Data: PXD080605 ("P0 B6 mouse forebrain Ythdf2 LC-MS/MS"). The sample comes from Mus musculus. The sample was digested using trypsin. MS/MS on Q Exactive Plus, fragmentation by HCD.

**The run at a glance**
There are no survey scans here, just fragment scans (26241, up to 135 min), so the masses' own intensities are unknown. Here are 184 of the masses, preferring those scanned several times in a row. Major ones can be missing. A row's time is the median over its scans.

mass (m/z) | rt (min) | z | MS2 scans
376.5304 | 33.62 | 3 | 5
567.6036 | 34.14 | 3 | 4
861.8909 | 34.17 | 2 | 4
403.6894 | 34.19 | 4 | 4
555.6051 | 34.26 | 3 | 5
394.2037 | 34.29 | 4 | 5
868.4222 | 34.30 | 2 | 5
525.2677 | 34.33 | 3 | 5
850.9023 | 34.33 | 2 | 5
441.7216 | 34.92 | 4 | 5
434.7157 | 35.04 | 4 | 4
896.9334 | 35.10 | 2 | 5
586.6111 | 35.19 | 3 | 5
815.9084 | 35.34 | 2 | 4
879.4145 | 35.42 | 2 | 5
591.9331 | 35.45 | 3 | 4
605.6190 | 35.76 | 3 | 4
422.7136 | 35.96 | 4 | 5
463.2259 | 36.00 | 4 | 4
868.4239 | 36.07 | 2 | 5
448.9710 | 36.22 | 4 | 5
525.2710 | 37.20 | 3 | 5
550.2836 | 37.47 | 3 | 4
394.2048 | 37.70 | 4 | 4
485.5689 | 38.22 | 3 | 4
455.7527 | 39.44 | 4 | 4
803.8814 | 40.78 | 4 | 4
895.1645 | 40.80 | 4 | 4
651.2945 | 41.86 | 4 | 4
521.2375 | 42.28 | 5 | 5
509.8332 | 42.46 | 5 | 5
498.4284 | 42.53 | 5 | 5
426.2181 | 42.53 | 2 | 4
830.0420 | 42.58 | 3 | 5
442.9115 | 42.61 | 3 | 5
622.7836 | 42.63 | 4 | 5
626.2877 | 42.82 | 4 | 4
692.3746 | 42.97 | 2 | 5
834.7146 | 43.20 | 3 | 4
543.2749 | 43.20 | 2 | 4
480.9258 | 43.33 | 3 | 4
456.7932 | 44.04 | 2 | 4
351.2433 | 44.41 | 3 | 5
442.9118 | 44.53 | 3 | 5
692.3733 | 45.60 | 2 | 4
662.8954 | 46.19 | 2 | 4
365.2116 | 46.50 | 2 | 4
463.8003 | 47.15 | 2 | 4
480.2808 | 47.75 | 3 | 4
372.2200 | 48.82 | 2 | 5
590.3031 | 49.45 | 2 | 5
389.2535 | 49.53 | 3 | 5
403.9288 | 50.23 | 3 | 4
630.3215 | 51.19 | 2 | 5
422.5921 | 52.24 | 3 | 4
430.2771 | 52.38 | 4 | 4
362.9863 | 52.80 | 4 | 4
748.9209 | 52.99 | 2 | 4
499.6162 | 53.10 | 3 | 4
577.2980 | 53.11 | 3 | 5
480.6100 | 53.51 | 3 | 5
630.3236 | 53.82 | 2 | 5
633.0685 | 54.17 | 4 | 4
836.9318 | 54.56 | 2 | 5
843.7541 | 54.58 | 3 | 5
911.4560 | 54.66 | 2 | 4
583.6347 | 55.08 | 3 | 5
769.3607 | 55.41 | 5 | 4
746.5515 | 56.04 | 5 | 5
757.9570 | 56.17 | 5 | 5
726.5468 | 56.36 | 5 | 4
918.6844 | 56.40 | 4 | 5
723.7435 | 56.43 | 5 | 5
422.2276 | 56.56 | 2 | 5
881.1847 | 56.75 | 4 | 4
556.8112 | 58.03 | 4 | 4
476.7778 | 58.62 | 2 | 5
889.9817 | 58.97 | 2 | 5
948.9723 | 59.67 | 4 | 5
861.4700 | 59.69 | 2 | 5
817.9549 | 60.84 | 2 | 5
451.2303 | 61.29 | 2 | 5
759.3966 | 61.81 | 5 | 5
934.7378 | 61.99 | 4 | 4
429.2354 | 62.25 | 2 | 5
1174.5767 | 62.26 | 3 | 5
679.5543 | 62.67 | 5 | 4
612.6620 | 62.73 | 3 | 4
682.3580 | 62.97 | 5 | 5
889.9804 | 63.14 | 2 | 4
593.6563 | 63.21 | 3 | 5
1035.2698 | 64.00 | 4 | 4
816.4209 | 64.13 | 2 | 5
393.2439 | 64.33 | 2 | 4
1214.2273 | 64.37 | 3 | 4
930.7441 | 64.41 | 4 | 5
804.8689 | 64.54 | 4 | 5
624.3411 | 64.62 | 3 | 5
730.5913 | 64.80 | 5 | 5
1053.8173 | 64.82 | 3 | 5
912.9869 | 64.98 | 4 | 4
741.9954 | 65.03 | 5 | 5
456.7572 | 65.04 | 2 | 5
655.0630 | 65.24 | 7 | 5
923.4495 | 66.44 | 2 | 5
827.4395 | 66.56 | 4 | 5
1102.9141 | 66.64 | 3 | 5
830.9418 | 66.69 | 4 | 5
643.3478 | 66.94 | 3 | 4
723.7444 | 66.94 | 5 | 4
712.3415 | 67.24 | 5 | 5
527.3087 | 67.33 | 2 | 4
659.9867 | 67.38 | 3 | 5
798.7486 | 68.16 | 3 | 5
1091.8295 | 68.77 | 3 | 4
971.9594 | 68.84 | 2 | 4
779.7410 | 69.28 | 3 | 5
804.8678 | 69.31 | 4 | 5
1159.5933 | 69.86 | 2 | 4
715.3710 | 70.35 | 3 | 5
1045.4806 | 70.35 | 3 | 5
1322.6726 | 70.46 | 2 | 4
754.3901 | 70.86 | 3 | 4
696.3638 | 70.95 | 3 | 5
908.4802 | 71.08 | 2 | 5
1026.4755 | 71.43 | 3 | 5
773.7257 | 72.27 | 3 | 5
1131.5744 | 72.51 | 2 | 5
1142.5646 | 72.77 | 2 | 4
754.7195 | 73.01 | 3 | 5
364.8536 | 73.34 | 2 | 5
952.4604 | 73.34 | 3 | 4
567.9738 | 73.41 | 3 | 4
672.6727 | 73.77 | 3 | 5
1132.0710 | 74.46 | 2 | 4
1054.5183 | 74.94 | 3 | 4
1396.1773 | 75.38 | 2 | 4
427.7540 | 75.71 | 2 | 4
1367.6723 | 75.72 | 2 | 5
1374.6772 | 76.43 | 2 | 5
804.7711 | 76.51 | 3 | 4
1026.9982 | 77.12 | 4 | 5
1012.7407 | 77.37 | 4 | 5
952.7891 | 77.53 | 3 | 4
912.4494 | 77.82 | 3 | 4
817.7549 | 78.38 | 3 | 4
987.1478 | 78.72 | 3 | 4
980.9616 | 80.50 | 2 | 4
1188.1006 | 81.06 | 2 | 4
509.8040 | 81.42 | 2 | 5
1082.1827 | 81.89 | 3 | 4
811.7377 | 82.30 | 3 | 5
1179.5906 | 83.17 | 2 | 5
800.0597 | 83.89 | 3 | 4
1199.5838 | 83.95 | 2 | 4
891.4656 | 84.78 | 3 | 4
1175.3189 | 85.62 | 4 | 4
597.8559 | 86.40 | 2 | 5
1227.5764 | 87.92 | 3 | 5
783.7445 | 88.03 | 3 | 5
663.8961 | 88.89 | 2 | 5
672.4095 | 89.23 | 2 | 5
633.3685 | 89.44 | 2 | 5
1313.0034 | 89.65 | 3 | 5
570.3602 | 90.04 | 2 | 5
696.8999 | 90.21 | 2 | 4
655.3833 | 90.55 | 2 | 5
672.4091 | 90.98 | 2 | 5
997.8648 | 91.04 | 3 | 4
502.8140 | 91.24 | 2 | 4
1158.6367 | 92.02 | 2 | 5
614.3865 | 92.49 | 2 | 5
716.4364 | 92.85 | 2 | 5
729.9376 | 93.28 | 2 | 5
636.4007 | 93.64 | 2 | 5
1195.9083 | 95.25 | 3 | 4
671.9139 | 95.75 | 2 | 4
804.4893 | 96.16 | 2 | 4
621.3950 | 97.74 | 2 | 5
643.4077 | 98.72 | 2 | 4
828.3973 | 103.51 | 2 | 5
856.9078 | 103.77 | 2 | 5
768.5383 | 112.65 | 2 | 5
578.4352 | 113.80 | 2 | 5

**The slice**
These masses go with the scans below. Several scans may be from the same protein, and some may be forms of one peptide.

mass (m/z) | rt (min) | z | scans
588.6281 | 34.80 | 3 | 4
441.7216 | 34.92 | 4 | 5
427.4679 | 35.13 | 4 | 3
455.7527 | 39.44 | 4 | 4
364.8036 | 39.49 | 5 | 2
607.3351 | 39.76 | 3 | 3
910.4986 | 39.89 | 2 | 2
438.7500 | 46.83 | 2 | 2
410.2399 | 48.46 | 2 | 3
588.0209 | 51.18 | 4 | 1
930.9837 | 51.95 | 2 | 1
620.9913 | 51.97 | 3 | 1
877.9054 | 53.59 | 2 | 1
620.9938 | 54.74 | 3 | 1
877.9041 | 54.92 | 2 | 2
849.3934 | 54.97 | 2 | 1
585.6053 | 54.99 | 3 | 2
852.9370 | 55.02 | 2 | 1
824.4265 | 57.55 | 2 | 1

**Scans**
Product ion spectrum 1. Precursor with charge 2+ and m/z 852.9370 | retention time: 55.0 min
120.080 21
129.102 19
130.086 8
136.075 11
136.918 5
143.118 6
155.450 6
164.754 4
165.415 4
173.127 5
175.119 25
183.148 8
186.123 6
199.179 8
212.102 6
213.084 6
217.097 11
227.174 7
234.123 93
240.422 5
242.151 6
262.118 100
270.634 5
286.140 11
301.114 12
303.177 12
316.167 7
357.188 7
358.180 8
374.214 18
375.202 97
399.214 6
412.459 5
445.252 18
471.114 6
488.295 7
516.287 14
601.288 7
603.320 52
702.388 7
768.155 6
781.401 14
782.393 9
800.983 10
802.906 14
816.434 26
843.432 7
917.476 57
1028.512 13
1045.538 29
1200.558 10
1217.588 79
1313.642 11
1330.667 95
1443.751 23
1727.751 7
Match: NFILD(cam)QTNVSAAAQR
Confidence: 90%
Protein: Heterogeneous nuclear ribonucleoprotein U (Hnrnpu, Q8VEK3)
Peaks accounted for: 262.118 -> b_2 | 375.202 -> b_3 | 1330.667 -> y_12 | 234.123 -> a_2 | 1217.588 -> y_11 | 917.476 -> y_9 | 603.320 -> y_6 | 1045.538 -> y_10 | 816.434 -> y_8 | 175.119 -> y_1 | 1443.751 -> y_13 | 120.080 -> imm. F | 374.214 -> y_3 | 445.252 -> y_4 | 516.287 -> y_5 | 1028.512 -> y_10-NH3 | 301.114 -> int(D(cam)Q) | 303.177 -> y_2 | 286.140 -> int(LD(cam)) | 1313.642 -> b_12-H2O | 1200.558 -> y_11-NH3 | 199.179 -> int(IL-CO) | 702.388 -> y_7 | 357.188 -> b_3-H2O | 227.174 -> int(IL)

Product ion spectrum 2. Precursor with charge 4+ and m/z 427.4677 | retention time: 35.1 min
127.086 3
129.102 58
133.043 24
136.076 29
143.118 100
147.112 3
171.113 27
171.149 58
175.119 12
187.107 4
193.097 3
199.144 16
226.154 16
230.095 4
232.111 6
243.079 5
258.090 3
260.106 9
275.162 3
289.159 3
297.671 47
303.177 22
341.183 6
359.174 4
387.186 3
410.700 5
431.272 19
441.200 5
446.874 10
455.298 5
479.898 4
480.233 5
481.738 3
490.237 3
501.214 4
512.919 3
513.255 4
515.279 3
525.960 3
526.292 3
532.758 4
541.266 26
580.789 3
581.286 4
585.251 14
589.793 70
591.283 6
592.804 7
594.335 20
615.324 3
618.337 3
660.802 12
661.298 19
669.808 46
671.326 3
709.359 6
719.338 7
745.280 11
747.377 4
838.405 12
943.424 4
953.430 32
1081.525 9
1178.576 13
Match: AVVVC(cam)PKDEDYKQR
Confidence: 99%
Protein: Heterogeneous nuclear ribonucleoprotein U (Hnrnpu, Q8VEK3)
Peaks accounted for: 143.118 -> a_2 | 589.793 -> y_9(2+) | 171.149 -> int(VV-CO) | 297.671 -> y_4(2+) | 669.808 -> y_10(2+) | 953.430 -> y_7 | 136.076 -> imm. Y | 171.113 -> b_2 | 541.266 -> y_8(2+) | 133.043 -> imm. C(cam) | 303.177 -> y_2 | 594.335 -> y_4 | 431.272 -> y_3 | 661.298 -> y_10-NH3(2+) | 199.144 -> int(VV) | 226.154 -> int(PK) | 585.251 -> int(PKDED) | 1178.576 -> y_9 | 838.405 -> y_6 | 175.119 -> y_1 | 660.802 -> y_10-H2O(2+) | 446.874 -> y_10(3+) | 260.106 -> int(VC(cam)) | 1081.525 -> y_8 | 719.338 -> y_11(2+) | 709.359 -> y_5 | 341.183 -> int(PKD) | 232.111 -> int(VC(cam)-CO) | 410.700 -> y_6-H2O(2+) | 480.233 -> y_11(3+) iso1 | 359.174 -> int(VVC(cam)) | 532.758 -> y_8-NH3(2+) | 479.898 -> y_11(3+) | 230.095 -> int(C(cam)P-CO) | 501.214 -> int(C(cam)PKD) | 513.255 -> y_12(3+) iso1 | 512.919 -> y_12(3+) | 289.159 -> y_4-NH3(2+) | 580.789 -> y_9-H2O(2+) | 258.090 -> int(C(cam)P)

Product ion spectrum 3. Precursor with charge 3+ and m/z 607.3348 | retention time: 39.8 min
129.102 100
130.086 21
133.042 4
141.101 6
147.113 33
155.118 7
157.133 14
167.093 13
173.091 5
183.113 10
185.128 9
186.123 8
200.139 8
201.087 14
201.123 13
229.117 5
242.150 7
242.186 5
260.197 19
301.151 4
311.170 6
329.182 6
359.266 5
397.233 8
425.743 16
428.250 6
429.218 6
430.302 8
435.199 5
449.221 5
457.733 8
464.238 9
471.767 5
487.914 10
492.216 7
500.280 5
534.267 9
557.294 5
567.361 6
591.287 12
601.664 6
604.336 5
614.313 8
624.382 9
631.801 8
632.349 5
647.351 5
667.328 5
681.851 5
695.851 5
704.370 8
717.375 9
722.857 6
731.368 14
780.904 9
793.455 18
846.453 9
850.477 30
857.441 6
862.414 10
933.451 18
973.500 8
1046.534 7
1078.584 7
Match: KAEVEGKDLPEH(cam)AVLK
Confidence: 40%
Other candidates: KAEVEGKDLPE(cam)HAVLK (prob. 30%)
The peaks do not settle the modification site.
Protein: Heterogeneous nuclear ribonucleoprotein U (Hnrnpu, Q8VEK3), if the peptide is right
Peaks accounted for, taking the likeliest candidate: 129.102 -> y_1-H2O | 147.113 -> y_1 | 850.477 -> y_7 | 130.086 -> y_1-NH3 | 260.197 -> y_2 | 425.743 -> y_7(2+) | 731.368 -> b_13(2+) | 591.287 -> int(PEH(cam)AV) | 183.113 -> b_2-NH3 | 780.904 -> b_14(2+) | 846.453 -> y_15(2+) | 624.382 -> y_5 | 534.267 -> int(LPEH(cam)) | 430.302 -> y_4 | 704.370 -> int(PEH(cam)AVL) | 614.313 -> b_6 | 200.139 -> b_2 | 492.216 -> int(PEH(cam)A) | 1078.584 -> y_9 | 429.218 -> b_8(2+) | 329.182 -> b_3 | 311.170 -> b_3-H2O | 722.857 -> b_13-NH3(2+) | 428.250 -> b_4 | 601.664 -> p-NH3(3+) | 857.441 -> b_8 | 632.349 -> y_11(2+) | 242.186 -> y_2-H2O | 695.851 -> b_12(2+) | 359.266 -> y_3 | 557.294 -> b_5 | 301.151 -> int(GKD)

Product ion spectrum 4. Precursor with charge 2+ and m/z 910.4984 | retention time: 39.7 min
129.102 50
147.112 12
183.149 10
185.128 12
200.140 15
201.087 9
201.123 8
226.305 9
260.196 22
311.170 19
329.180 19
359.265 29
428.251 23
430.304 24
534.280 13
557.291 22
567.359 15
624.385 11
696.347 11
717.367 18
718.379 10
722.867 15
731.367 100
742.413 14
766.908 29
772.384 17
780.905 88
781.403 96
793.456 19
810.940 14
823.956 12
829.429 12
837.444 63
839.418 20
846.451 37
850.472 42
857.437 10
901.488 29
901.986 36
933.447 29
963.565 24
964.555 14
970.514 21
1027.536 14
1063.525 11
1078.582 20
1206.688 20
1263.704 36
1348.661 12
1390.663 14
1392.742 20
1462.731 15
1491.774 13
Match: KAEVEGKDLPE(cam)HAVLK
Confidence: 40%
Other candidates: KAEVEGKDLPEH(cam)AVLK (prob. 30%)
The peaks do not settle the modification site.
Protein: Heterogeneous nuclear ribonucleoprotein U (Hnrnpu, Q8VEK3), if the peptide is right
Peaks accounted for, taking the likeliest candidate: 731.367 -> b_13(2+) | 781.403 -> b_14(2+) iso1 | 780.905 -> b_14(2+) | 837.444 -> b_15(2+) | 129.102 -> y_1-H2O | 850.472 -> y_7 | 846.451 -> y_15(2+) | 901.986 -> p-NH3(2+) | 1263.704 -> y_11 | 359.265 -> y_3 | 901.488 -> p-H2O(2+) | 963.565 -> y_8 | 430.304 -> y_4 | 428.251 -> b_4 | 557.291 -> b_5 | 260.196 -> y_2 | 970.514 -> b_9 | 1078.582 -> y_9 | 1206.688 -> y_10 | 839.418 -> b_8-H2O | 1392.742 -> y_12 | 311.170 -> b_3-H2O | 329.180 -> b_3 | 772.384 -> b_14-NH3(2+) | 567.359 -> y_5 | 722.867 -> b_13-NH3(2+) | 200.140 -> b_2 | 810.940 -> y_14(2+) | 742.413 -> b_7 | 534.280 -> b_10(2+) | 147.112 -> y_1 | 857.437 -> b_8 | 201.087 -> int(AE)

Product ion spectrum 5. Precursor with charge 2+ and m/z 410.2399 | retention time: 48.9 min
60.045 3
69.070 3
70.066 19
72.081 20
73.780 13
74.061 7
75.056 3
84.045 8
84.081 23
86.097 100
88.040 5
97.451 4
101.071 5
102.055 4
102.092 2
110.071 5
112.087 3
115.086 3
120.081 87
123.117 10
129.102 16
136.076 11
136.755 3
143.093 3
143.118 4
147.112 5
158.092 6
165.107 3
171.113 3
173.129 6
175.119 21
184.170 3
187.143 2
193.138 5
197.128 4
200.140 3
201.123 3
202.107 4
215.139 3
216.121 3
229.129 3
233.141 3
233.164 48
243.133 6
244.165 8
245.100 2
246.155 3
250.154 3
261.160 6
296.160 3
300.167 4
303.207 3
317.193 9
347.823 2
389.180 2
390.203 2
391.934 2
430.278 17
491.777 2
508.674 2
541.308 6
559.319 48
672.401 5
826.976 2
Match: FIEIAAR
Confidence: 99%
Protein: Heterogeneous nuclear ribonucleoprotein U (Hnrnpu, Q8VEK3)
Peaks accounted for: 86.097 -> imm. L/I | 120.081 -> imm. F | 233.164 -> a_2 | 559.319 -> y_5 | 175.119 -> y_1 | 430.278 -> y_4 | 317.193 -> y_3 | 84.045 -> imm. E-H2O | 261.160 -> b_2 | 158.092 -> y_1-NH3 | 541.308 -> y_5-H2O | 243.133 -> int(IE) | 672.401 -> y_6 | 102.055 -> imm. E | 300.167 -> y_3-NH3 | 246.155 -> y_2 | 229.129 -> y_2-NH3 | 215.139 -> int(IE-CO) | 112.087 -> imm. R-NH3 | 390.203 -> b_3

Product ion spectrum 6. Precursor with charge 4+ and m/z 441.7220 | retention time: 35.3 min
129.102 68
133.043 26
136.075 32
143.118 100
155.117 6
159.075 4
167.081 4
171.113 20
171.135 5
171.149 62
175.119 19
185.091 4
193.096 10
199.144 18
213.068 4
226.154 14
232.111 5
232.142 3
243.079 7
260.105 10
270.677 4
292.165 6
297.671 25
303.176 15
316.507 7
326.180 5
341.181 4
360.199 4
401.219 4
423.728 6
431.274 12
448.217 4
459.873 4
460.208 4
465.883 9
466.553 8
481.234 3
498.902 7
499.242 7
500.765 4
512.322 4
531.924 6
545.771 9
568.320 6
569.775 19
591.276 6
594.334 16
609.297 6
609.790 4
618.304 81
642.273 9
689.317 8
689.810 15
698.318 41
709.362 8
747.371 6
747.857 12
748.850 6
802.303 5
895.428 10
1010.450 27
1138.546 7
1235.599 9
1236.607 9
Compared with scan 2, this peptide measures about 57.02 Da heavier. The peaks in common include scan 2's b_2, y_1, y_2, y_3, y_4, y_4(2+) and y_5. Moved by the same mass, divided by the ion's charge: that scan's y_6 to 895.428, y_7 to 1010.450, y_8 to 1138.546, y_8(2+) to 569.775, y_9 to 1235.599.
Match: AVVVC(cam)PKDE(cam)DYKQR
Confidence: 85%
Protein: Heterogeneous nuclear ribonucleoprotein U (Hnrnpu, Q8VEK3)
Peaks accounted for: 143.118 -> a_2 | 618.304 -> y_9(2+) | 171.149 -> int(VV-CO) | 698.318 -> y_10(2+) | 136.075 -> imm. Y | 1010.450 -> y_7 | 133.043 -> imm. C(cam) | 297.671 -> y_4(2+) | 171.113 -> b_2 | 569.775 -> y_8(2+) | 175.119 -> y_1 | 199.144 -> int(VV) | 594.334 -> y_4 | 303.176 -> y_2 | 689.810 -> y_10-NH3(2+) | 226.154 -> int(PK) | 431.274 -> y_3 | 747.857 -> y_11(2+) | 260.105 -> int(VC(cam)) | 895.428 -> y_6 | 642.273 -> int(PKDE(cam)D) | 1235.599 -> y_9 | 1236.607 -> y_9 iso1 | 465.883 -> y_10(3+) | 709.362 -> y_5 | 689.317 -> y_10-H2O(2+) | 1138.546 -> y_8 | 498.902 -> y_11(3+) | 292.165 -> int(YK) | 531.924 -> y_12(3+) | 609.297 -> y_9-H2O(2+) | 232.111 -> int(VC(cam)-CO) | 448.217 -> y_6(2+) | 609.790 -> y_9-NH3(2+) | 341.181 -> int(PKD)

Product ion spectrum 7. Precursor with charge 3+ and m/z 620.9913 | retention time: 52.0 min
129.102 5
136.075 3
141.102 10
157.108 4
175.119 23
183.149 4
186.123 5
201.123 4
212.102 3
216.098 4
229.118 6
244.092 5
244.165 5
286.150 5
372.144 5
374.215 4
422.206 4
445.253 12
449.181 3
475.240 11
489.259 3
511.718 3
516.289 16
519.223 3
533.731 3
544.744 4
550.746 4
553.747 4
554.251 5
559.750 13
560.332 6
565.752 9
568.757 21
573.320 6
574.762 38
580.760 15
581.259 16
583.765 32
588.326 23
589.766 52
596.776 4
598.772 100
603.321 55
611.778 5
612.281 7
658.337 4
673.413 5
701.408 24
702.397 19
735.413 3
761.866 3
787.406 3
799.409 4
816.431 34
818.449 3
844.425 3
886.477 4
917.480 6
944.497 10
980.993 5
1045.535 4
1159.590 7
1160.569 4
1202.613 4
Compared with scan 1, this peptide measures about 156.09 Da heavier. Shared peaks include that scan's y_1, y_3, y_4, y_5, y_6, y_7 and y_9.
Match: (cam)-RNFILDQTNVSAAAQR
Confidence: 65%
Protein: Heterogeneous nuclear ribonucleoprotein U (Hnrnpu, Q8VEK3), if the peptide is right
Peaks accounted for: 603.321 -> y_6 | 816.431 -> b_6 | 701.408 -> b_5 | 588.326 -> b_4 | 175.119 -> y_1 | 702.397 -> y_7 | 516.289 -> y_5 | 445.253 -> y_4 | 475.240 -> b_3 | 944.497 -> b_7 | 1159.590 -> b_9 | 229.118 -> b_3-H2O(2+) | 560.332 -> a_4 | 917.480 -> y_9 | 673.413 -> a_5 | 286.150 -> y_2-NH3 | 374.215 -> y_3 | 1045.535 -> b_8 | 799.409 -> b_6-NH3 | 157.108 -> y_1-H2O | 1160.569 -> y_11

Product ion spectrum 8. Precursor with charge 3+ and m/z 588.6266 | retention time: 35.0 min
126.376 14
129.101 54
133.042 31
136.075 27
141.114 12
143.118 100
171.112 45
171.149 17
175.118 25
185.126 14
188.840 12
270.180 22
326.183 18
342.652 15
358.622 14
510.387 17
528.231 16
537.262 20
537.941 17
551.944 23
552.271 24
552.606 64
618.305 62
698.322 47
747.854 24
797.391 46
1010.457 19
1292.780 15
Match: AVVVC(cam)PKDEDYK(cam)QR
Confidence: 35%
Other candidates: AVVVC(cam)PKDE(cam)DYKQR (prob. 15%); AVVVC(cam)PKDED(cam)YKQR (prob. 10%); AVVVC(cam)PKD(cam)EDYKQR (prob. 10%)
The peaks do not settle the modification site.
Protein: Heterogeneous nuclear ribonucleoprotein U (Hnrnpu, Q8VEK3), if the peptide is right
Peaks accounted for, taking the likeliest candidate: 143.118 -> a_2 | 618.305 -> y_9(2+) | 698.322 -> y_10(2+) | 797.391 -> y_12(2+) | 171.112 -> b_2 | 133.042 -> imm. C(cam) | 136.075 -> imm. Y | 175.118 -> y_1 | 747.854 -> y_11(2+) | 270.180 -> b_3 | 1010.457 -> y_7 | 326.183 -> y_4(2+)

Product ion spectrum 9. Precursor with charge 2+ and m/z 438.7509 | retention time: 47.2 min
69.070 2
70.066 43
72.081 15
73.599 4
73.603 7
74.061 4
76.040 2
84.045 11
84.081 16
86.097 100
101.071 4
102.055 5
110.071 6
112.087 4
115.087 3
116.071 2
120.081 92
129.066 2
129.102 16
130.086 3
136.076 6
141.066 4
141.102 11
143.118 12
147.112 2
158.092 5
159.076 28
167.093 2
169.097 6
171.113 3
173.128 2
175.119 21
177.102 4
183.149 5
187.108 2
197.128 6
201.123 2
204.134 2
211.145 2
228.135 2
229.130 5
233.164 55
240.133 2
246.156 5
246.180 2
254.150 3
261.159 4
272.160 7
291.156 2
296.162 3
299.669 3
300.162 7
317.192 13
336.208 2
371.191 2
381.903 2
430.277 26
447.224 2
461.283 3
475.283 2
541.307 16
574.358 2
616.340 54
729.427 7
Relative to scan 5, this peptide measures about 57.02 Da heavier. Shared peaks include scan 5's b_2, y_1, y_2, y_3 and y_4. Moved by the same mass: scan 5's b_3 to 447.224, y_5 to 616.340, y_6 to 729.427.
Match: FIE(cam)IAAR
Confidence: 90%
Protein: Heterogeneous nuclear ribonucleoprotein U (Hnrnpu, Q8VEK3)
Peaks accounted for: 86.097 -> imm. L/I | 120.081 -> imm. F | 233.164 -> a_2 | 616.340 -> y_5 | 430.277 -> y_4 | 175.119 -> y_1 | 317.192 -> y_3 | 729.427 -> y_6 | 229.130 -> y_2-NH3 | 158.092 -> y_1-NH3 | 246.156 -> y_2 | 261.159 -> b_2 | 112.087 -> imm. R-NH3 | 299.669 -> y_5-H2O(2+) | 371.191 -> int(E(cam)IA) | 447.224 -> b_3

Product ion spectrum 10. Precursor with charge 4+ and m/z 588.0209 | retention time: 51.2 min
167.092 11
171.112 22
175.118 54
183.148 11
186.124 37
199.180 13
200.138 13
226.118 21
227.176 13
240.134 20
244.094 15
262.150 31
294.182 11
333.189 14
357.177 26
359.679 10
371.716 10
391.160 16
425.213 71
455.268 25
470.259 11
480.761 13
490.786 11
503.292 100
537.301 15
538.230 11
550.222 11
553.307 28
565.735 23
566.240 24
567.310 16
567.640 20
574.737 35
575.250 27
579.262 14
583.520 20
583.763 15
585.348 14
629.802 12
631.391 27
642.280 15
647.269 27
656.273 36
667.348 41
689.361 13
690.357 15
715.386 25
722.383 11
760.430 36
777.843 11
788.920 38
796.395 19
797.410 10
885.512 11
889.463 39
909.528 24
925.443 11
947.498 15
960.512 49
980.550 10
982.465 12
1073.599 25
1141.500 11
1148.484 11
Match: EDH(cam)GRGYFEYIEENKYSR
Confidence: 20%
Other candidates: (cam)-EDHGRGYFEYIEENKYSR (prob. 15%); EDHGRGYFE(cam)YIEENKYSR (prob. 15%); E(cam)DHGRGYFEYIEENKYSR (prob. 10%)
The peaks do not settle the modification site.
Protein: Heterogeneous nuclear ribonucleoprotein U (Hnrnpu, Q8VEK3), if the peptide is right
Peaks accounted for, taking the likeliest candidate: 425.213 -> y_3 | 175.118 -> y_1 | 667.348 -> y_5 | 656.273 -> b_10(2+) | 574.737 -> b_9(2+) | 262.150 -> y_2 | 553.307 -> y_4 | 647.269 -> b_10-H2O(2+) | 566.240 -> b_9-H2O(2+) iso1 | 565.735 -> b_9-H2O(2+) | 583.520 -> p-H2O(4+) | 796.395 -> y_6 | 583.763 -> p-NH3(4+) | 642.280 -> b_15(3+) | 1148.484 -> b_9 | 925.443 -> y_7

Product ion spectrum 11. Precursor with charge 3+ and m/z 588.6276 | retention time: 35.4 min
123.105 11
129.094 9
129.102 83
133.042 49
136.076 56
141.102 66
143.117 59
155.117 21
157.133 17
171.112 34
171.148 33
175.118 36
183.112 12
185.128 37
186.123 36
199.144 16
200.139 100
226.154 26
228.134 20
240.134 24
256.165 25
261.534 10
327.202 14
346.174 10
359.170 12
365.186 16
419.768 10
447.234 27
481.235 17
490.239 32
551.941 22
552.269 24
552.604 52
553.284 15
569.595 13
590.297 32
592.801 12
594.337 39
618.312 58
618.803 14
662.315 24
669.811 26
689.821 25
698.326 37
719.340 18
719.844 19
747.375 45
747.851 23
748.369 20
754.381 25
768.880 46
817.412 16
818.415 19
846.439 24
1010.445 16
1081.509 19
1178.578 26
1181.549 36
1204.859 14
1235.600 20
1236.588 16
Match: unassigned

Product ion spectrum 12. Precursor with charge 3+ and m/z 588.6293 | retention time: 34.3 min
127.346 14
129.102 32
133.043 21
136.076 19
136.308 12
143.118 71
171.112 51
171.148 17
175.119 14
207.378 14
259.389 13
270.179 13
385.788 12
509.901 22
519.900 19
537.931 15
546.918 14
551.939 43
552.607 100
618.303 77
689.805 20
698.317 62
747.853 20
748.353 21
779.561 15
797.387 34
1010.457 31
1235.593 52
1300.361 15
Match: AVVVC(cam)PKDE(cam)DYKQR
Confidence: 15%
Other candidates: AVVVC(cam)PKDED(cam)YKQR (prob. 10%); AVVVC(cam)PKD(cam)EDYKQR (prob. 10%); AVVVC(cam)PKDEDYK(cam)QR (prob. 5%)
The peaks do not settle the modification site.
Protein: Heterogeneous nuclear ribonucleoprotein U (Hnrnpu, Q8VEK3), if the peptide is right
Peaks accounted for, taking the likeliest candidate: 618.303 -> y_9(2+) | 143.118 -> a_2 | 698.317 -> y_10(2+) | 1235.593 -> y_9 | 171.112 -> b_2 | 797.387 -> y_12(2+) | 1010.457 -> y_7 | 748.353 -> y_11(2+) iso1 | 133.043 -> imm. C(cam) | 689.805 -> y_10-NH3(2+) | 747.853 -> y_11(2+) | 136.076 -> imm. Y | 175.119 -> y_1 | 270.179 -> b_3

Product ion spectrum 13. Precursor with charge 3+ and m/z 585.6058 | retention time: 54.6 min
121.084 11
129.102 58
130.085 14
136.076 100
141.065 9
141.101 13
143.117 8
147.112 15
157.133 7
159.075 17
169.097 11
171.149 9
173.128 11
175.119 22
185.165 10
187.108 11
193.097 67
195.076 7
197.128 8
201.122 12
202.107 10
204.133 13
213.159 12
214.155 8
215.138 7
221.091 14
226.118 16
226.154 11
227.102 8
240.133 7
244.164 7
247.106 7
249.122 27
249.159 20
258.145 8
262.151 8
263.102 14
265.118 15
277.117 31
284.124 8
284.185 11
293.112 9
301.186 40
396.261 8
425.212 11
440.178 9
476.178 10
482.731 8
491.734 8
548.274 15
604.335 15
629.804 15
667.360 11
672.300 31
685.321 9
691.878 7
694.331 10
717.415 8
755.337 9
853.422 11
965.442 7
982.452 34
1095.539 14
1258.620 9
Match: GYFEYIEE(cam)NKYSR
Confidence: 80%
Other candidates: GYFEYIE(cam)ENKYSR (prob. 5%)
The peaks do not settle the modification site.
Protein: Heterogeneous nuclear ribonucleoprotein U (Hnrnpu, Q8VEK3)
Peaks accounted for, taking the likeliest candidate: 136.076 -> imm. Y | 193.097 -> a_2 | 982.452 -> y_7 | 175.119 -> y_1 | 548.274 -> y_8(2+) | 629.804 -> y_9(2+) | 1095.539 -> y_8 | 221.091 -> b_2 | 425.212 -> y_3 | 853.422 -> y_6 | 667.360 -> y_5 | 694.331 -> y_10(2+) | 440.178 -> int(YFE) | 685.321 -> y_10-H2O(2+) | 755.337 -> b_6-H2O | 1258.620 -> y_9 | 491.734 -> y_7(2+) | 262.151 -> y_2 | 482.731 -> y_7-H2O(2+) | 965.442 -> y_7-NH3

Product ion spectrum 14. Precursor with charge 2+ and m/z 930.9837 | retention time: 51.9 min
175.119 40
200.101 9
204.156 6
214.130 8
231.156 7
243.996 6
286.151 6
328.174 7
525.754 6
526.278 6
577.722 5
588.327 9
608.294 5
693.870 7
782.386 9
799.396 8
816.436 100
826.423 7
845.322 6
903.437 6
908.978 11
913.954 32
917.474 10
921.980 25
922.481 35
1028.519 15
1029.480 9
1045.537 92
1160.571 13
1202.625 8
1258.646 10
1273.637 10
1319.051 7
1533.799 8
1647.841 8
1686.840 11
Match: (cam)-RNFILDQTNVSAAAQR
Confidence: 90%
Protein: Heterogeneous nuclear ribonucleoprotein U (Hnrnpu, Q8VEK3)
Peaks accounted for: 816.436 -> b_6 | 1045.537 -> b_8 | 175.119 -> y_1 | 922.481 -> p-NH3(2+) | 921.980 -> p-H2O(2+) | 1028.519 -> b_8-NH3 | 1160.571 -> y_11 | 1686.840 -> b_15 | 1258.646 -> b_10 | 917.474 -> y_9 | 1273.637 -> y_12 | 200.101 -> int(AQ) | 588.327 -> b_4 | 1647.841 -> y_15 | 214.130 -> b_1 | 1533.799 -> y_14 | 799.396 -> b_6-NH3 | 328.174 -> b_2 | 693.870 -> y_13(2+) | 286.151 -> y_2-NH3

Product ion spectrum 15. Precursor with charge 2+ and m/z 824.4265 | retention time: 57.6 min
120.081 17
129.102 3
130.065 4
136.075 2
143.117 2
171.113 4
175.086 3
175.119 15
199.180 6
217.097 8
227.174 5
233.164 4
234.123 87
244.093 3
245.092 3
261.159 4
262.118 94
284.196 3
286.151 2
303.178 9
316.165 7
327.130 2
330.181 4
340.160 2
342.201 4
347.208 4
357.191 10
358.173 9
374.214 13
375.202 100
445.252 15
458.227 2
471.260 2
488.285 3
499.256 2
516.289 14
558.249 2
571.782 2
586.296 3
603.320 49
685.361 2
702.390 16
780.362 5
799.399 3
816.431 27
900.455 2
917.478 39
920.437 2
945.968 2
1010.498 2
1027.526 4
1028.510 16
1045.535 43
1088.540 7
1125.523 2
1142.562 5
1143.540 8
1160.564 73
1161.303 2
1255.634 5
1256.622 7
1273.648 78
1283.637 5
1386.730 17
Against scan 1, the neutral mass is about 57.02 Da lighter. Shared peaks include scan 1's y_1, y_2, y_3, y_4, y_5, y_7, y_8 and y_9. Shifted by that mass: that scan's y_11 to 1160.564, y_12 to 1273.648, y_13 to 1386.730.
Match: NFILDQTNVSAAAQR
Confidence: 99%
Protein: Heterogeneous nuclear ribonucleoprotein U (Hnrnpu, Q8VEK3)
Peaks accounted for: 375.202 -> b_3 | 262.118 -> b_2 | 234.123 -> a_2 | 1273.648 -> y_12 | 1160.564 -> y_11 | 1045.535 -> b_9 | 917.478 -> y_9 | 816.431 -> y_8 | 1386.730 -> y_13 | 120.081 -> imm. F | 702.390 -> y_7 | 1028.510 -> b_9-NH3 | 445.252 -> y_4 | 175.119 -> y_1 | 516.289 -> y_5 | 374.214 -> y_3 | 357.191 -> b_3-H2O | 358.173 -> b_3-NH3 | 303.178 -> y_2 | 1143.540 -> y_11-NH3 | 1256.622 -> b_12-H2O | 199.180 -> int(IL-CO) | 1255.634 -> y_12-H2O | 1142.562 -> y_11-H2O | 227.174 -> int(IL) | 347.208 -> a_3 | 1027.526 -> b_9-H2O | 342.201 -> int(ILD) | 261.159 -> int(FI) | 233.164 -> int(FI-CO) | 799.399 -> y_8-NH3 | 488.285 -> b_4 | 244.093 -> int(DQ) | 245.092 -> b_2-NH3 | 900.455 -> y_9-NH3 | 286.151 -> y_2-NH3 | 458.227 -> int(LDQT) | 471.260 -> b_4-NH3 | 499.256 -> y_5-NH3 | 685.361 -> y_7-NH3 | 571.782 -> y_11-H2O(2+)

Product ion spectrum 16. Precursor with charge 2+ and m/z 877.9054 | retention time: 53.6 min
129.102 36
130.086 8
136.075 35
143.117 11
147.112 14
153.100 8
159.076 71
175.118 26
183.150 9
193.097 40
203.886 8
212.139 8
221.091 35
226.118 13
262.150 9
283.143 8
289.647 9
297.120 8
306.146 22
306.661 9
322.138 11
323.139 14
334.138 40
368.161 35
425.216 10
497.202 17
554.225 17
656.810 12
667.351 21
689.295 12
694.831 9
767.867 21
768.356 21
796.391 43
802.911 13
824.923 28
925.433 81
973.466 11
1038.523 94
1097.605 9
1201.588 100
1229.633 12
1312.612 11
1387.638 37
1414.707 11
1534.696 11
Match: GYFE(cam)YIEENKYSR
Confidence: 90%
Protein: Heterogeneous nuclear ribonucleoprotein U (Hnrnpu, Q8VEK3)
Peaks accounted for: 1201.588 -> y_9 | 1038.523 -> y_8 | 925.433 -> y_7 | 796.391 -> y_6 | 334.138 -> int(FE(cam)) | 193.097 -> a_2 | 1387.638 -> y_10 | 368.161 -> b_3 | 221.091 -> b_2 | 136.075 -> imm. Y | 175.118 -> y_1 | 306.146 -> int(FE(cam)-CO) | 767.867 -> y_11(2+) | 667.351 -> y_5 | 554.225 -> b_4 | 497.202 -> int(YFE(cam)) | 1534.696 -> y_11 | 425.216 -> y_3 | 262.150 -> y_2

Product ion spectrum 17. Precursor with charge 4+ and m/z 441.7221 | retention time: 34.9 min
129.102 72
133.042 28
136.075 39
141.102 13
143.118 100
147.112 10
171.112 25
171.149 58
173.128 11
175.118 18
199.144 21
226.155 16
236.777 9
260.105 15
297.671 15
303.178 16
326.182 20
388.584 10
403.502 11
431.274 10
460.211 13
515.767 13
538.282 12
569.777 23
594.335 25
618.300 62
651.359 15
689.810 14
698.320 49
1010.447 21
Match: AVVVC(cam)PKDE(cam)DYKQR
Confidence: 30%
Other candidates: AVVVC(cam)PKDED(cam)YKQR (prob. 20%); AVVVC(cam)PKD(cam)EDYKQR (prob. 20%)
The peaks do not settle the modification site.
Protein: Heterogeneous nuclear ribonucleoprotein U (Hnrnpu, Q8VEK3), if the peptide is right
Peaks accounted for, taking the likeliest candidate: 143.118 -> a_2 | 618.300 -> y_9(2+) | 171.149 -> int(VV-CO) | 698.320 -> y_10(2+) | 136.075 -> imm. Y | 133.042 -> imm. C(cam) | 594.335 -> y_4 | 171.112 -> b_2 | 569.777 -> y_8(2+) | 199.144 -> int(VV) | 1010.447 -> y_7 | 175.118 -> y_1 | 303.178 -> y_2 | 226.155 -> int(PK) | 297.671 -> y_4(2+) | 260.105 -> int(VC(cam)) | 689.810 -> y_10-NH3(2+) | 431.274 -> y_3

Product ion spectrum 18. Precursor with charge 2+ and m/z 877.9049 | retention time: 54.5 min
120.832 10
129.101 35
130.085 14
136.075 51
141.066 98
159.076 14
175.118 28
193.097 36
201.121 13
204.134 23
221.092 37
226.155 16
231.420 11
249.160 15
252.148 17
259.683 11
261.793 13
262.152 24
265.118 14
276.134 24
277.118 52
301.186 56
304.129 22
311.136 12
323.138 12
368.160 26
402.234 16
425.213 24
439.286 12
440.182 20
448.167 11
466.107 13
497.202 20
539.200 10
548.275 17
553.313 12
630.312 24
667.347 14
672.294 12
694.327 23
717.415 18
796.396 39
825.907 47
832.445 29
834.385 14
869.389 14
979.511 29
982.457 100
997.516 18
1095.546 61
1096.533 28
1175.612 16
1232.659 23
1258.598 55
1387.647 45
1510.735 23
Same precursor as scan 16. A modification may sit on another residue here, which would move the fragments between the two sites. Recurring here: that scan's b_2, b_3, y_1, y_2, y_3, y_5, y_6 and y_10.
Match: GYFEYIE(cam)ENKYSR
Confidence: 75%
Protein: Heterogeneous nuclear ribonucleoprotein U (Hnrnpu, Q8VEK3), if the peptide is right
Peaks accounted for: 982.457 -> y_7 | 1095.546 -> y_8 | 1258.598 -> y_9 | 277.118 -> int(FE) | 136.075 -> imm. Y | 1387.647 -> y_10 | 796.396 -> y_6 | 221.092 -> b_2 | 193.097 -> a_2 | 175.118 -> y_1 | 368.160 -> b_3 | 262.152 -> y_2 | 425.213 -> y_3 | 694.327 -> y_10(2+) | 497.202 -> b_4 | 440.182 -> int(YFE) | 548.275 -> y_8(2+) | 869.389 -> p-NH3(2+) | 667.347 -> y_5 | 311.136 -> int(YF) | 553.313 -> y_4

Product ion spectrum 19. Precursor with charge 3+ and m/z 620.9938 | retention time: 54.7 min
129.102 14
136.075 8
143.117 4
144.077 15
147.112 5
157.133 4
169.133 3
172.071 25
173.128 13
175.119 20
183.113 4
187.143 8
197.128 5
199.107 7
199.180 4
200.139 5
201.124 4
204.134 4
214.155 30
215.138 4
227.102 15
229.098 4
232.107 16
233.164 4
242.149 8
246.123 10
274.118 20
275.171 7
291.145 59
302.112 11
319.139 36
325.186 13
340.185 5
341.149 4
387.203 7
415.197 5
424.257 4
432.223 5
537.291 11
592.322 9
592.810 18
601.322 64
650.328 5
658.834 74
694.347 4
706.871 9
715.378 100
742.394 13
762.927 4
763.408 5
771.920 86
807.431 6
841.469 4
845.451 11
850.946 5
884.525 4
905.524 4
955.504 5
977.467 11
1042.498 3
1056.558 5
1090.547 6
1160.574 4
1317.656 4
Match: (cam)-NFILDQTNVSAAAQRR
Confidence: 35%
Protein: Heterogeneous nuclear ribonucleoprotein U (Hnrnpu, Q8VEK3), if the peptide is right
Peaks accounted for: 715.378 -> y_13(2+) | 771.920 -> y_14(2+) | 658.834 -> y_12(2+) | 601.322 -> y_11(2+) | 291.145 -> a_2 | 319.139 -> b_2 | 172.071 -> b_1 | 175.119 -> y_1 | 592.810 -> y_11-NH3(2+) | 144.077 -> a_1 | 742.394 -> y_7-NH3 | 302.112 -> b_2-NH3 | 537.291 -> y_10(2+) | 845.451 -> y_15(2+) | 592.322 -> y_11-H2O(2+) | 706.871 -> y_13-NH3(2+) | 415.197 -> b_3-NH3 | 432.223 -> b_3 | 763.408 -> y_14-NH3(2+) | 955.504 -> y_9-NH3 | 650.328 -> y_12-NH3(2+) | 1056.558 -> y_10-NH3 | 841.469 -> y_8-NH3

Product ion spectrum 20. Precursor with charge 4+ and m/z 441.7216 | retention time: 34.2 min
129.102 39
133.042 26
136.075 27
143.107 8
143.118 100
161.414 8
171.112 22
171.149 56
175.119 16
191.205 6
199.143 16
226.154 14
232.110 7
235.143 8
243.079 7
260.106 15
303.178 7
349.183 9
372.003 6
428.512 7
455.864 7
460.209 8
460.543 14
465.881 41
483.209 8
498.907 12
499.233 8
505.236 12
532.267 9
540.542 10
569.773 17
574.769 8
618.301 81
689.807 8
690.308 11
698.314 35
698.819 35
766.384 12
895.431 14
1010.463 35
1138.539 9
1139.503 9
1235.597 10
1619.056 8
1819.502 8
Match: AVVVC(cam)PKDED(cam)YKQR
Confidence: 45%
Other candidates: AVVVC(cam)PKDEDYK(cam)QR (prob. 25%)
The peaks do not settle the modification site.
Protein: Heterogeneous nuclear ribonucleoprotein U (Hnrnpu, Q8VEK3), if the peptide is right
Peaks accounted for, taking the likeliest candidate: 143.118 -> a_2 | 618.301 -> y_9(2+) | 171.149 -> int(VV-CO) | 465.881 -> y_10(3+) | 1010.463 -> y_7 | 698.819 -> y_10(2+) iso1 | 698.314 -> y_10(2+) | 136.075 -> imm. Y | 133.042 -> imm. C(cam) | 171.112 -> b_2 | 569.773 -> y_8(2+) | 199.143 -> int(VV) | 175.119 -> y_1 | 260.106 -> int(VC(cam)) | 226.154 -> int(PK) | 895.431 -> y_6 | 766.384 -> y_5 | 498.907 -> y_11(3+) | 690.308 -> y_10-NH3(2+) iso1 | 1235.597 -> y_9 | 1138.539 -> y_8 | 689.807 -> y_10-NH3(2+) | 232.110 -> int(VC(cam)-CO) | 303.178 -> y_2

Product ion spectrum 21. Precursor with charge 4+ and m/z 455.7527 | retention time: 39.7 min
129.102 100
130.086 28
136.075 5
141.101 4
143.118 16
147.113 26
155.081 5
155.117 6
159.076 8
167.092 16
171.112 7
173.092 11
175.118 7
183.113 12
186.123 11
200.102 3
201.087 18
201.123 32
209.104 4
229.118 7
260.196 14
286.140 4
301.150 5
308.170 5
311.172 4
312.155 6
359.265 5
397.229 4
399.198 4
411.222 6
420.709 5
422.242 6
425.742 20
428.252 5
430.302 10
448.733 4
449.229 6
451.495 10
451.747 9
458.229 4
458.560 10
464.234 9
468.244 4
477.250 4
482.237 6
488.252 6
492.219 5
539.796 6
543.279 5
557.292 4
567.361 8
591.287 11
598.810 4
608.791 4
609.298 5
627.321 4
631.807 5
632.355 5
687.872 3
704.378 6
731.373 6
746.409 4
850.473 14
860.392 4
Match: KAEVEGKDLPE(cam)HAVLK
Confidence: 70%
Protein: Heterogeneous nuclear ribonucleoprotein U (Hnrnpu, Q8VEK3), if the peptide is right
Peaks accounted for: 129.102 -> y_1-H2O | 130.086 -> y_1-NH3 | 147.113 -> y_1 | 425.742 -> y_7(2+) | 260.196 -> y_2 | 850.473 -> y_7 | 183.113 -> b_2-NH3 | 591.287 -> int(PE(cam)HAV) | 451.495 -> p-NH3(4+) | 430.302 -> y_4 | 464.234 -> b_12(3+) | 451.747 -> p-NH3(4+) iso1 | 567.361 -> y_5 | 312.155 -> b_3-NH3 | 539.796 -> y_9(2+) | 411.222 -> b_4-NH3 | 731.373 -> b_13(2+) | 420.709 -> b_8-NH3(2+) | 632.355 -> y_11(2+) | 428.252 -> b_4 | 492.219 -> int(PE(cam)HA) | 301.150 -> int(GKD) | 359.265 -> y_3 | 308.170 -> int(HAV) | 627.321 -> b_11(2+) | 286.140 -> int(VEG) | 311.172 -> b_3-H2O | 746.409 -> y_13(2+) | 557.292 -> b_5 | 477.250 -> b_9-NH3(2+) | 687.872 -> y_12-H2O(2+)

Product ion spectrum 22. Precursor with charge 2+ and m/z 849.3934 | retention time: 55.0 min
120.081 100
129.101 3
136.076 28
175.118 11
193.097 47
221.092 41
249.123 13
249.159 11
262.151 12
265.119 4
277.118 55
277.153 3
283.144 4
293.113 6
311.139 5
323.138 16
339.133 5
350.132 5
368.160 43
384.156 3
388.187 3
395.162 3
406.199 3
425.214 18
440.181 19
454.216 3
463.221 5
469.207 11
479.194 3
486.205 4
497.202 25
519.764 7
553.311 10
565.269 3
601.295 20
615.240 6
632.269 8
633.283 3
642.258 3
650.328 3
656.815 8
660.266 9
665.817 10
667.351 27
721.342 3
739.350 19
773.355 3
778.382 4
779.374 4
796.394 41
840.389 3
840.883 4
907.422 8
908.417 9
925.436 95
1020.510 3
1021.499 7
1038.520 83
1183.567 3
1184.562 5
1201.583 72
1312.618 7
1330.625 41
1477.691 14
Against scan 16, this peptide measures about 57.02 Da lighter. The peaks in common include scan 16's y_1, y_2, y_3, y_5, y_6, y_7, y_8 and y_9. Shifted by that mass, divided by the ion's charge: scan 16's b_4 to 497.202, y_10 to 1330.625, y_11 to 1477.691, y_11(2+) to 739.350.
Match: GYFEYIEENKYSR
Confidence: 99%
Protein: Heterogeneous nuclear ribonucleoprotein U (Hnrnpu, Q8VEK3)
Peaks accounted for: 120.081 -> imm. F | 925.436 -> y_7 | 1038.520 -> y_8 | 1201.583 -> y_9 | 277.118 -> int(FE) | 193.097 -> a_2 | 368.160 -> b_3 | 796.394 -> y_6 | 221.092 -> b_2 | 1330.625 -> y_10 | 136.076 -> imm. Y | 667.351 -> y_5 | 497.202 -> b_4 | 601.295 -> y_9(2+) | 440.181 -> int(YFE) | 739.350 -> y_11(2+) | 425.214 -> y_3 | 1477.691 -> y_11 | 249.123 -> int(FE-CO) | 262.151 -> y_2 | 469.207 -> a_4 | 175.118 -> y_1 | 249.159 -> int(YI-CO) | 665.817 -> y_10(2+) | 553.311 -> y_4 | 660.266 -> b_5 | 908.417 -> y_7-NH3 | 907.422 -> y_7-H2O | 632.269 -> a_5 | 656.815 -> y_10-H2O(2+) | 519.764 -> y_8(2+) | 1312.618 -> y_10-H2O | 1021.499 -> y_8-NH3 | 293.113 -> int(EY) | 1184.562 -> y_9-NH3 | 311.139 -> int(YF) | 463.221 -> y_7(2+) | 840.883 -> p-NH3(2+) | 283.144 -> int(YF-CO) | 265.119 -> int(EY-CO) | 779.374 -> y_6-NH3 | 778.382 -> y_6-H2O | 277.153 -> int(YI) | 1183.567 -> y_9-H2O | 650.328 -> y_5-NH3 | 406.199 -> int(EYI) | 642.258 -> b_5-H2O | 840.389 -> p-H2O(2+) | 773.355 -> b_6 | 1020.510 -> y_8-H2O | 454.216 -> y_7-H2O(2+) | 479.194 -> b_4-H2O | 388.187 -> int(EYI-H2O)

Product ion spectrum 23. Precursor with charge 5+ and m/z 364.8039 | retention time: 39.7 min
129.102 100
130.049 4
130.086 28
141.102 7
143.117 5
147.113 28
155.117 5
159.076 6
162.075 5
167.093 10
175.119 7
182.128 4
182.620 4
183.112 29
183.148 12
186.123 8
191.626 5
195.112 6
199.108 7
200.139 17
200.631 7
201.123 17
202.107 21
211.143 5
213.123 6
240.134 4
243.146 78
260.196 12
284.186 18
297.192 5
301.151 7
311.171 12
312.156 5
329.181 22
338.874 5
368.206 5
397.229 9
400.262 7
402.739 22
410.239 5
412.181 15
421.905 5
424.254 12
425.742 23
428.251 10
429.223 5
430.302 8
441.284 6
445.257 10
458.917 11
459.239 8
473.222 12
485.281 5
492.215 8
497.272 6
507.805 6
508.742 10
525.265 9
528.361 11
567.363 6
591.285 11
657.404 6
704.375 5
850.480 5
Match: KAEVEGKDLPE(cam)HAVLK
Confidence: 70%
Protein: Heterogeneous nuclear ribonucleoprotein U (Hnrnpu, Q8VEK3), if the peptide is right
Peaks accounted for: 129.102 -> y_1-H2O | 183.112 -> b_2-NH3 | 147.113 -> y_1 | 130.086 -> y_1-NH3 | 425.742 -> y_7(2+) | 329.181 -> b_3 | 284.186 -> y_5(2+) | 200.139 -> b_2 | 260.196 -> y_2 | 311.171 -> b_3-H2O | 591.285 -> int(PE(cam)HAV) | 428.251 -> b_4 | 430.302 -> y_4 | 301.151 -> int(GKD) | 567.363 -> y_5 | 850.480 -> y_7 | 410.239 -> b_4-H2O | 421.905 -> y_11(3+) | 429.223 -> b_8(2+) | 368.206 -> y_6-H2O(2+) | 704.375 -> int(PE(cam)HAVL) | 312.156 -> b_3-NH3 | 182.128 -> b_2-H2O

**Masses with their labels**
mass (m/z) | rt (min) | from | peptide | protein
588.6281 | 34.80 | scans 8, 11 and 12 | AVVVC(cam)PKDEDYK(cam)QR (only a guess) | Hnrnpu, if the peptide is right
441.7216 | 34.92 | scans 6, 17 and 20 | AVVVC(cam)PKDE(cam)DYKQR | Hnrnpu
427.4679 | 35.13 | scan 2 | AVVVC(cam)PKDEDYKQR | Hnrnpu
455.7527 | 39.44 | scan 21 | KAEVEGKDLPE(cam)HAVLK (uncertain) | Hnrnpu, if the peptide is right
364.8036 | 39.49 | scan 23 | KAEVEGKDLPE(cam)HAVLK (uncertain) | Hnrnpu, if the peptide is right
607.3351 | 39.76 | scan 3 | KAEVEGKDLPEH(cam)AVLK (only a guess) | Hnrnpu, if the peptide is right
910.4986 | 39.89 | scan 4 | KAEVEGKDLPE(cam)HAVLK (only a guess) | Hnrnpu, if the peptide is right
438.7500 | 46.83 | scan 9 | FIE(cam)IAAR | Hnrnpu
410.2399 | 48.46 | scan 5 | FIEIAAR | Hnrnpu
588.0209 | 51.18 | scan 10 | EDH(cam)GRGYFEYIEENKYSR (only a guess) | Hnrnpu, if the peptide is right
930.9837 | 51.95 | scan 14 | (cam)-RNFILDQTNVSAAAQR | Hnrnpu
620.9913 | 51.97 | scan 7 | (cam)-RNFILDQTNVSAAAQR (uncertain) | Hnrnpu, if the peptide is right
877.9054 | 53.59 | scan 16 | GYFE(cam)YIEENKYSR | Hnrnpu
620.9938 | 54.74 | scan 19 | (cam)-NFILDQTNVSAAAQRR (only a guess) | Hnrnpu, if the peptide is right
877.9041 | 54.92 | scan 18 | GYFEYIE(cam)ENKYSR (uncertain) | Hnrnpu, if the peptide is right
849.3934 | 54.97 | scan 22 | GYFEYIEENKYSR | Hnrnpu
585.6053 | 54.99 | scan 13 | GYFEYIEE(cam)NKYSR (site uncertain) | Hnrnpu
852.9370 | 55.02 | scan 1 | NFILD(cam)QTNVSAAAQR | Hnrnpu
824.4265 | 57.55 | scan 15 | NFILDQTNVSAAAQR | Hnrnpu

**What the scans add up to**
- Scans 1, 2, 5, 6, 9, 13, 14, 15, 16 and 22: 5 peptides of Heterogeneous nuclear ribonucleoprotein U (Hnrnpu, Q8VEK3). These scans cover residues 232-244, 542-548, 551-566 and 579-592 of its 800 residues. Scans 3, 4, 7, 8, 10, 12, 17, 18, 19, 20, 21 and 23 may belong here too.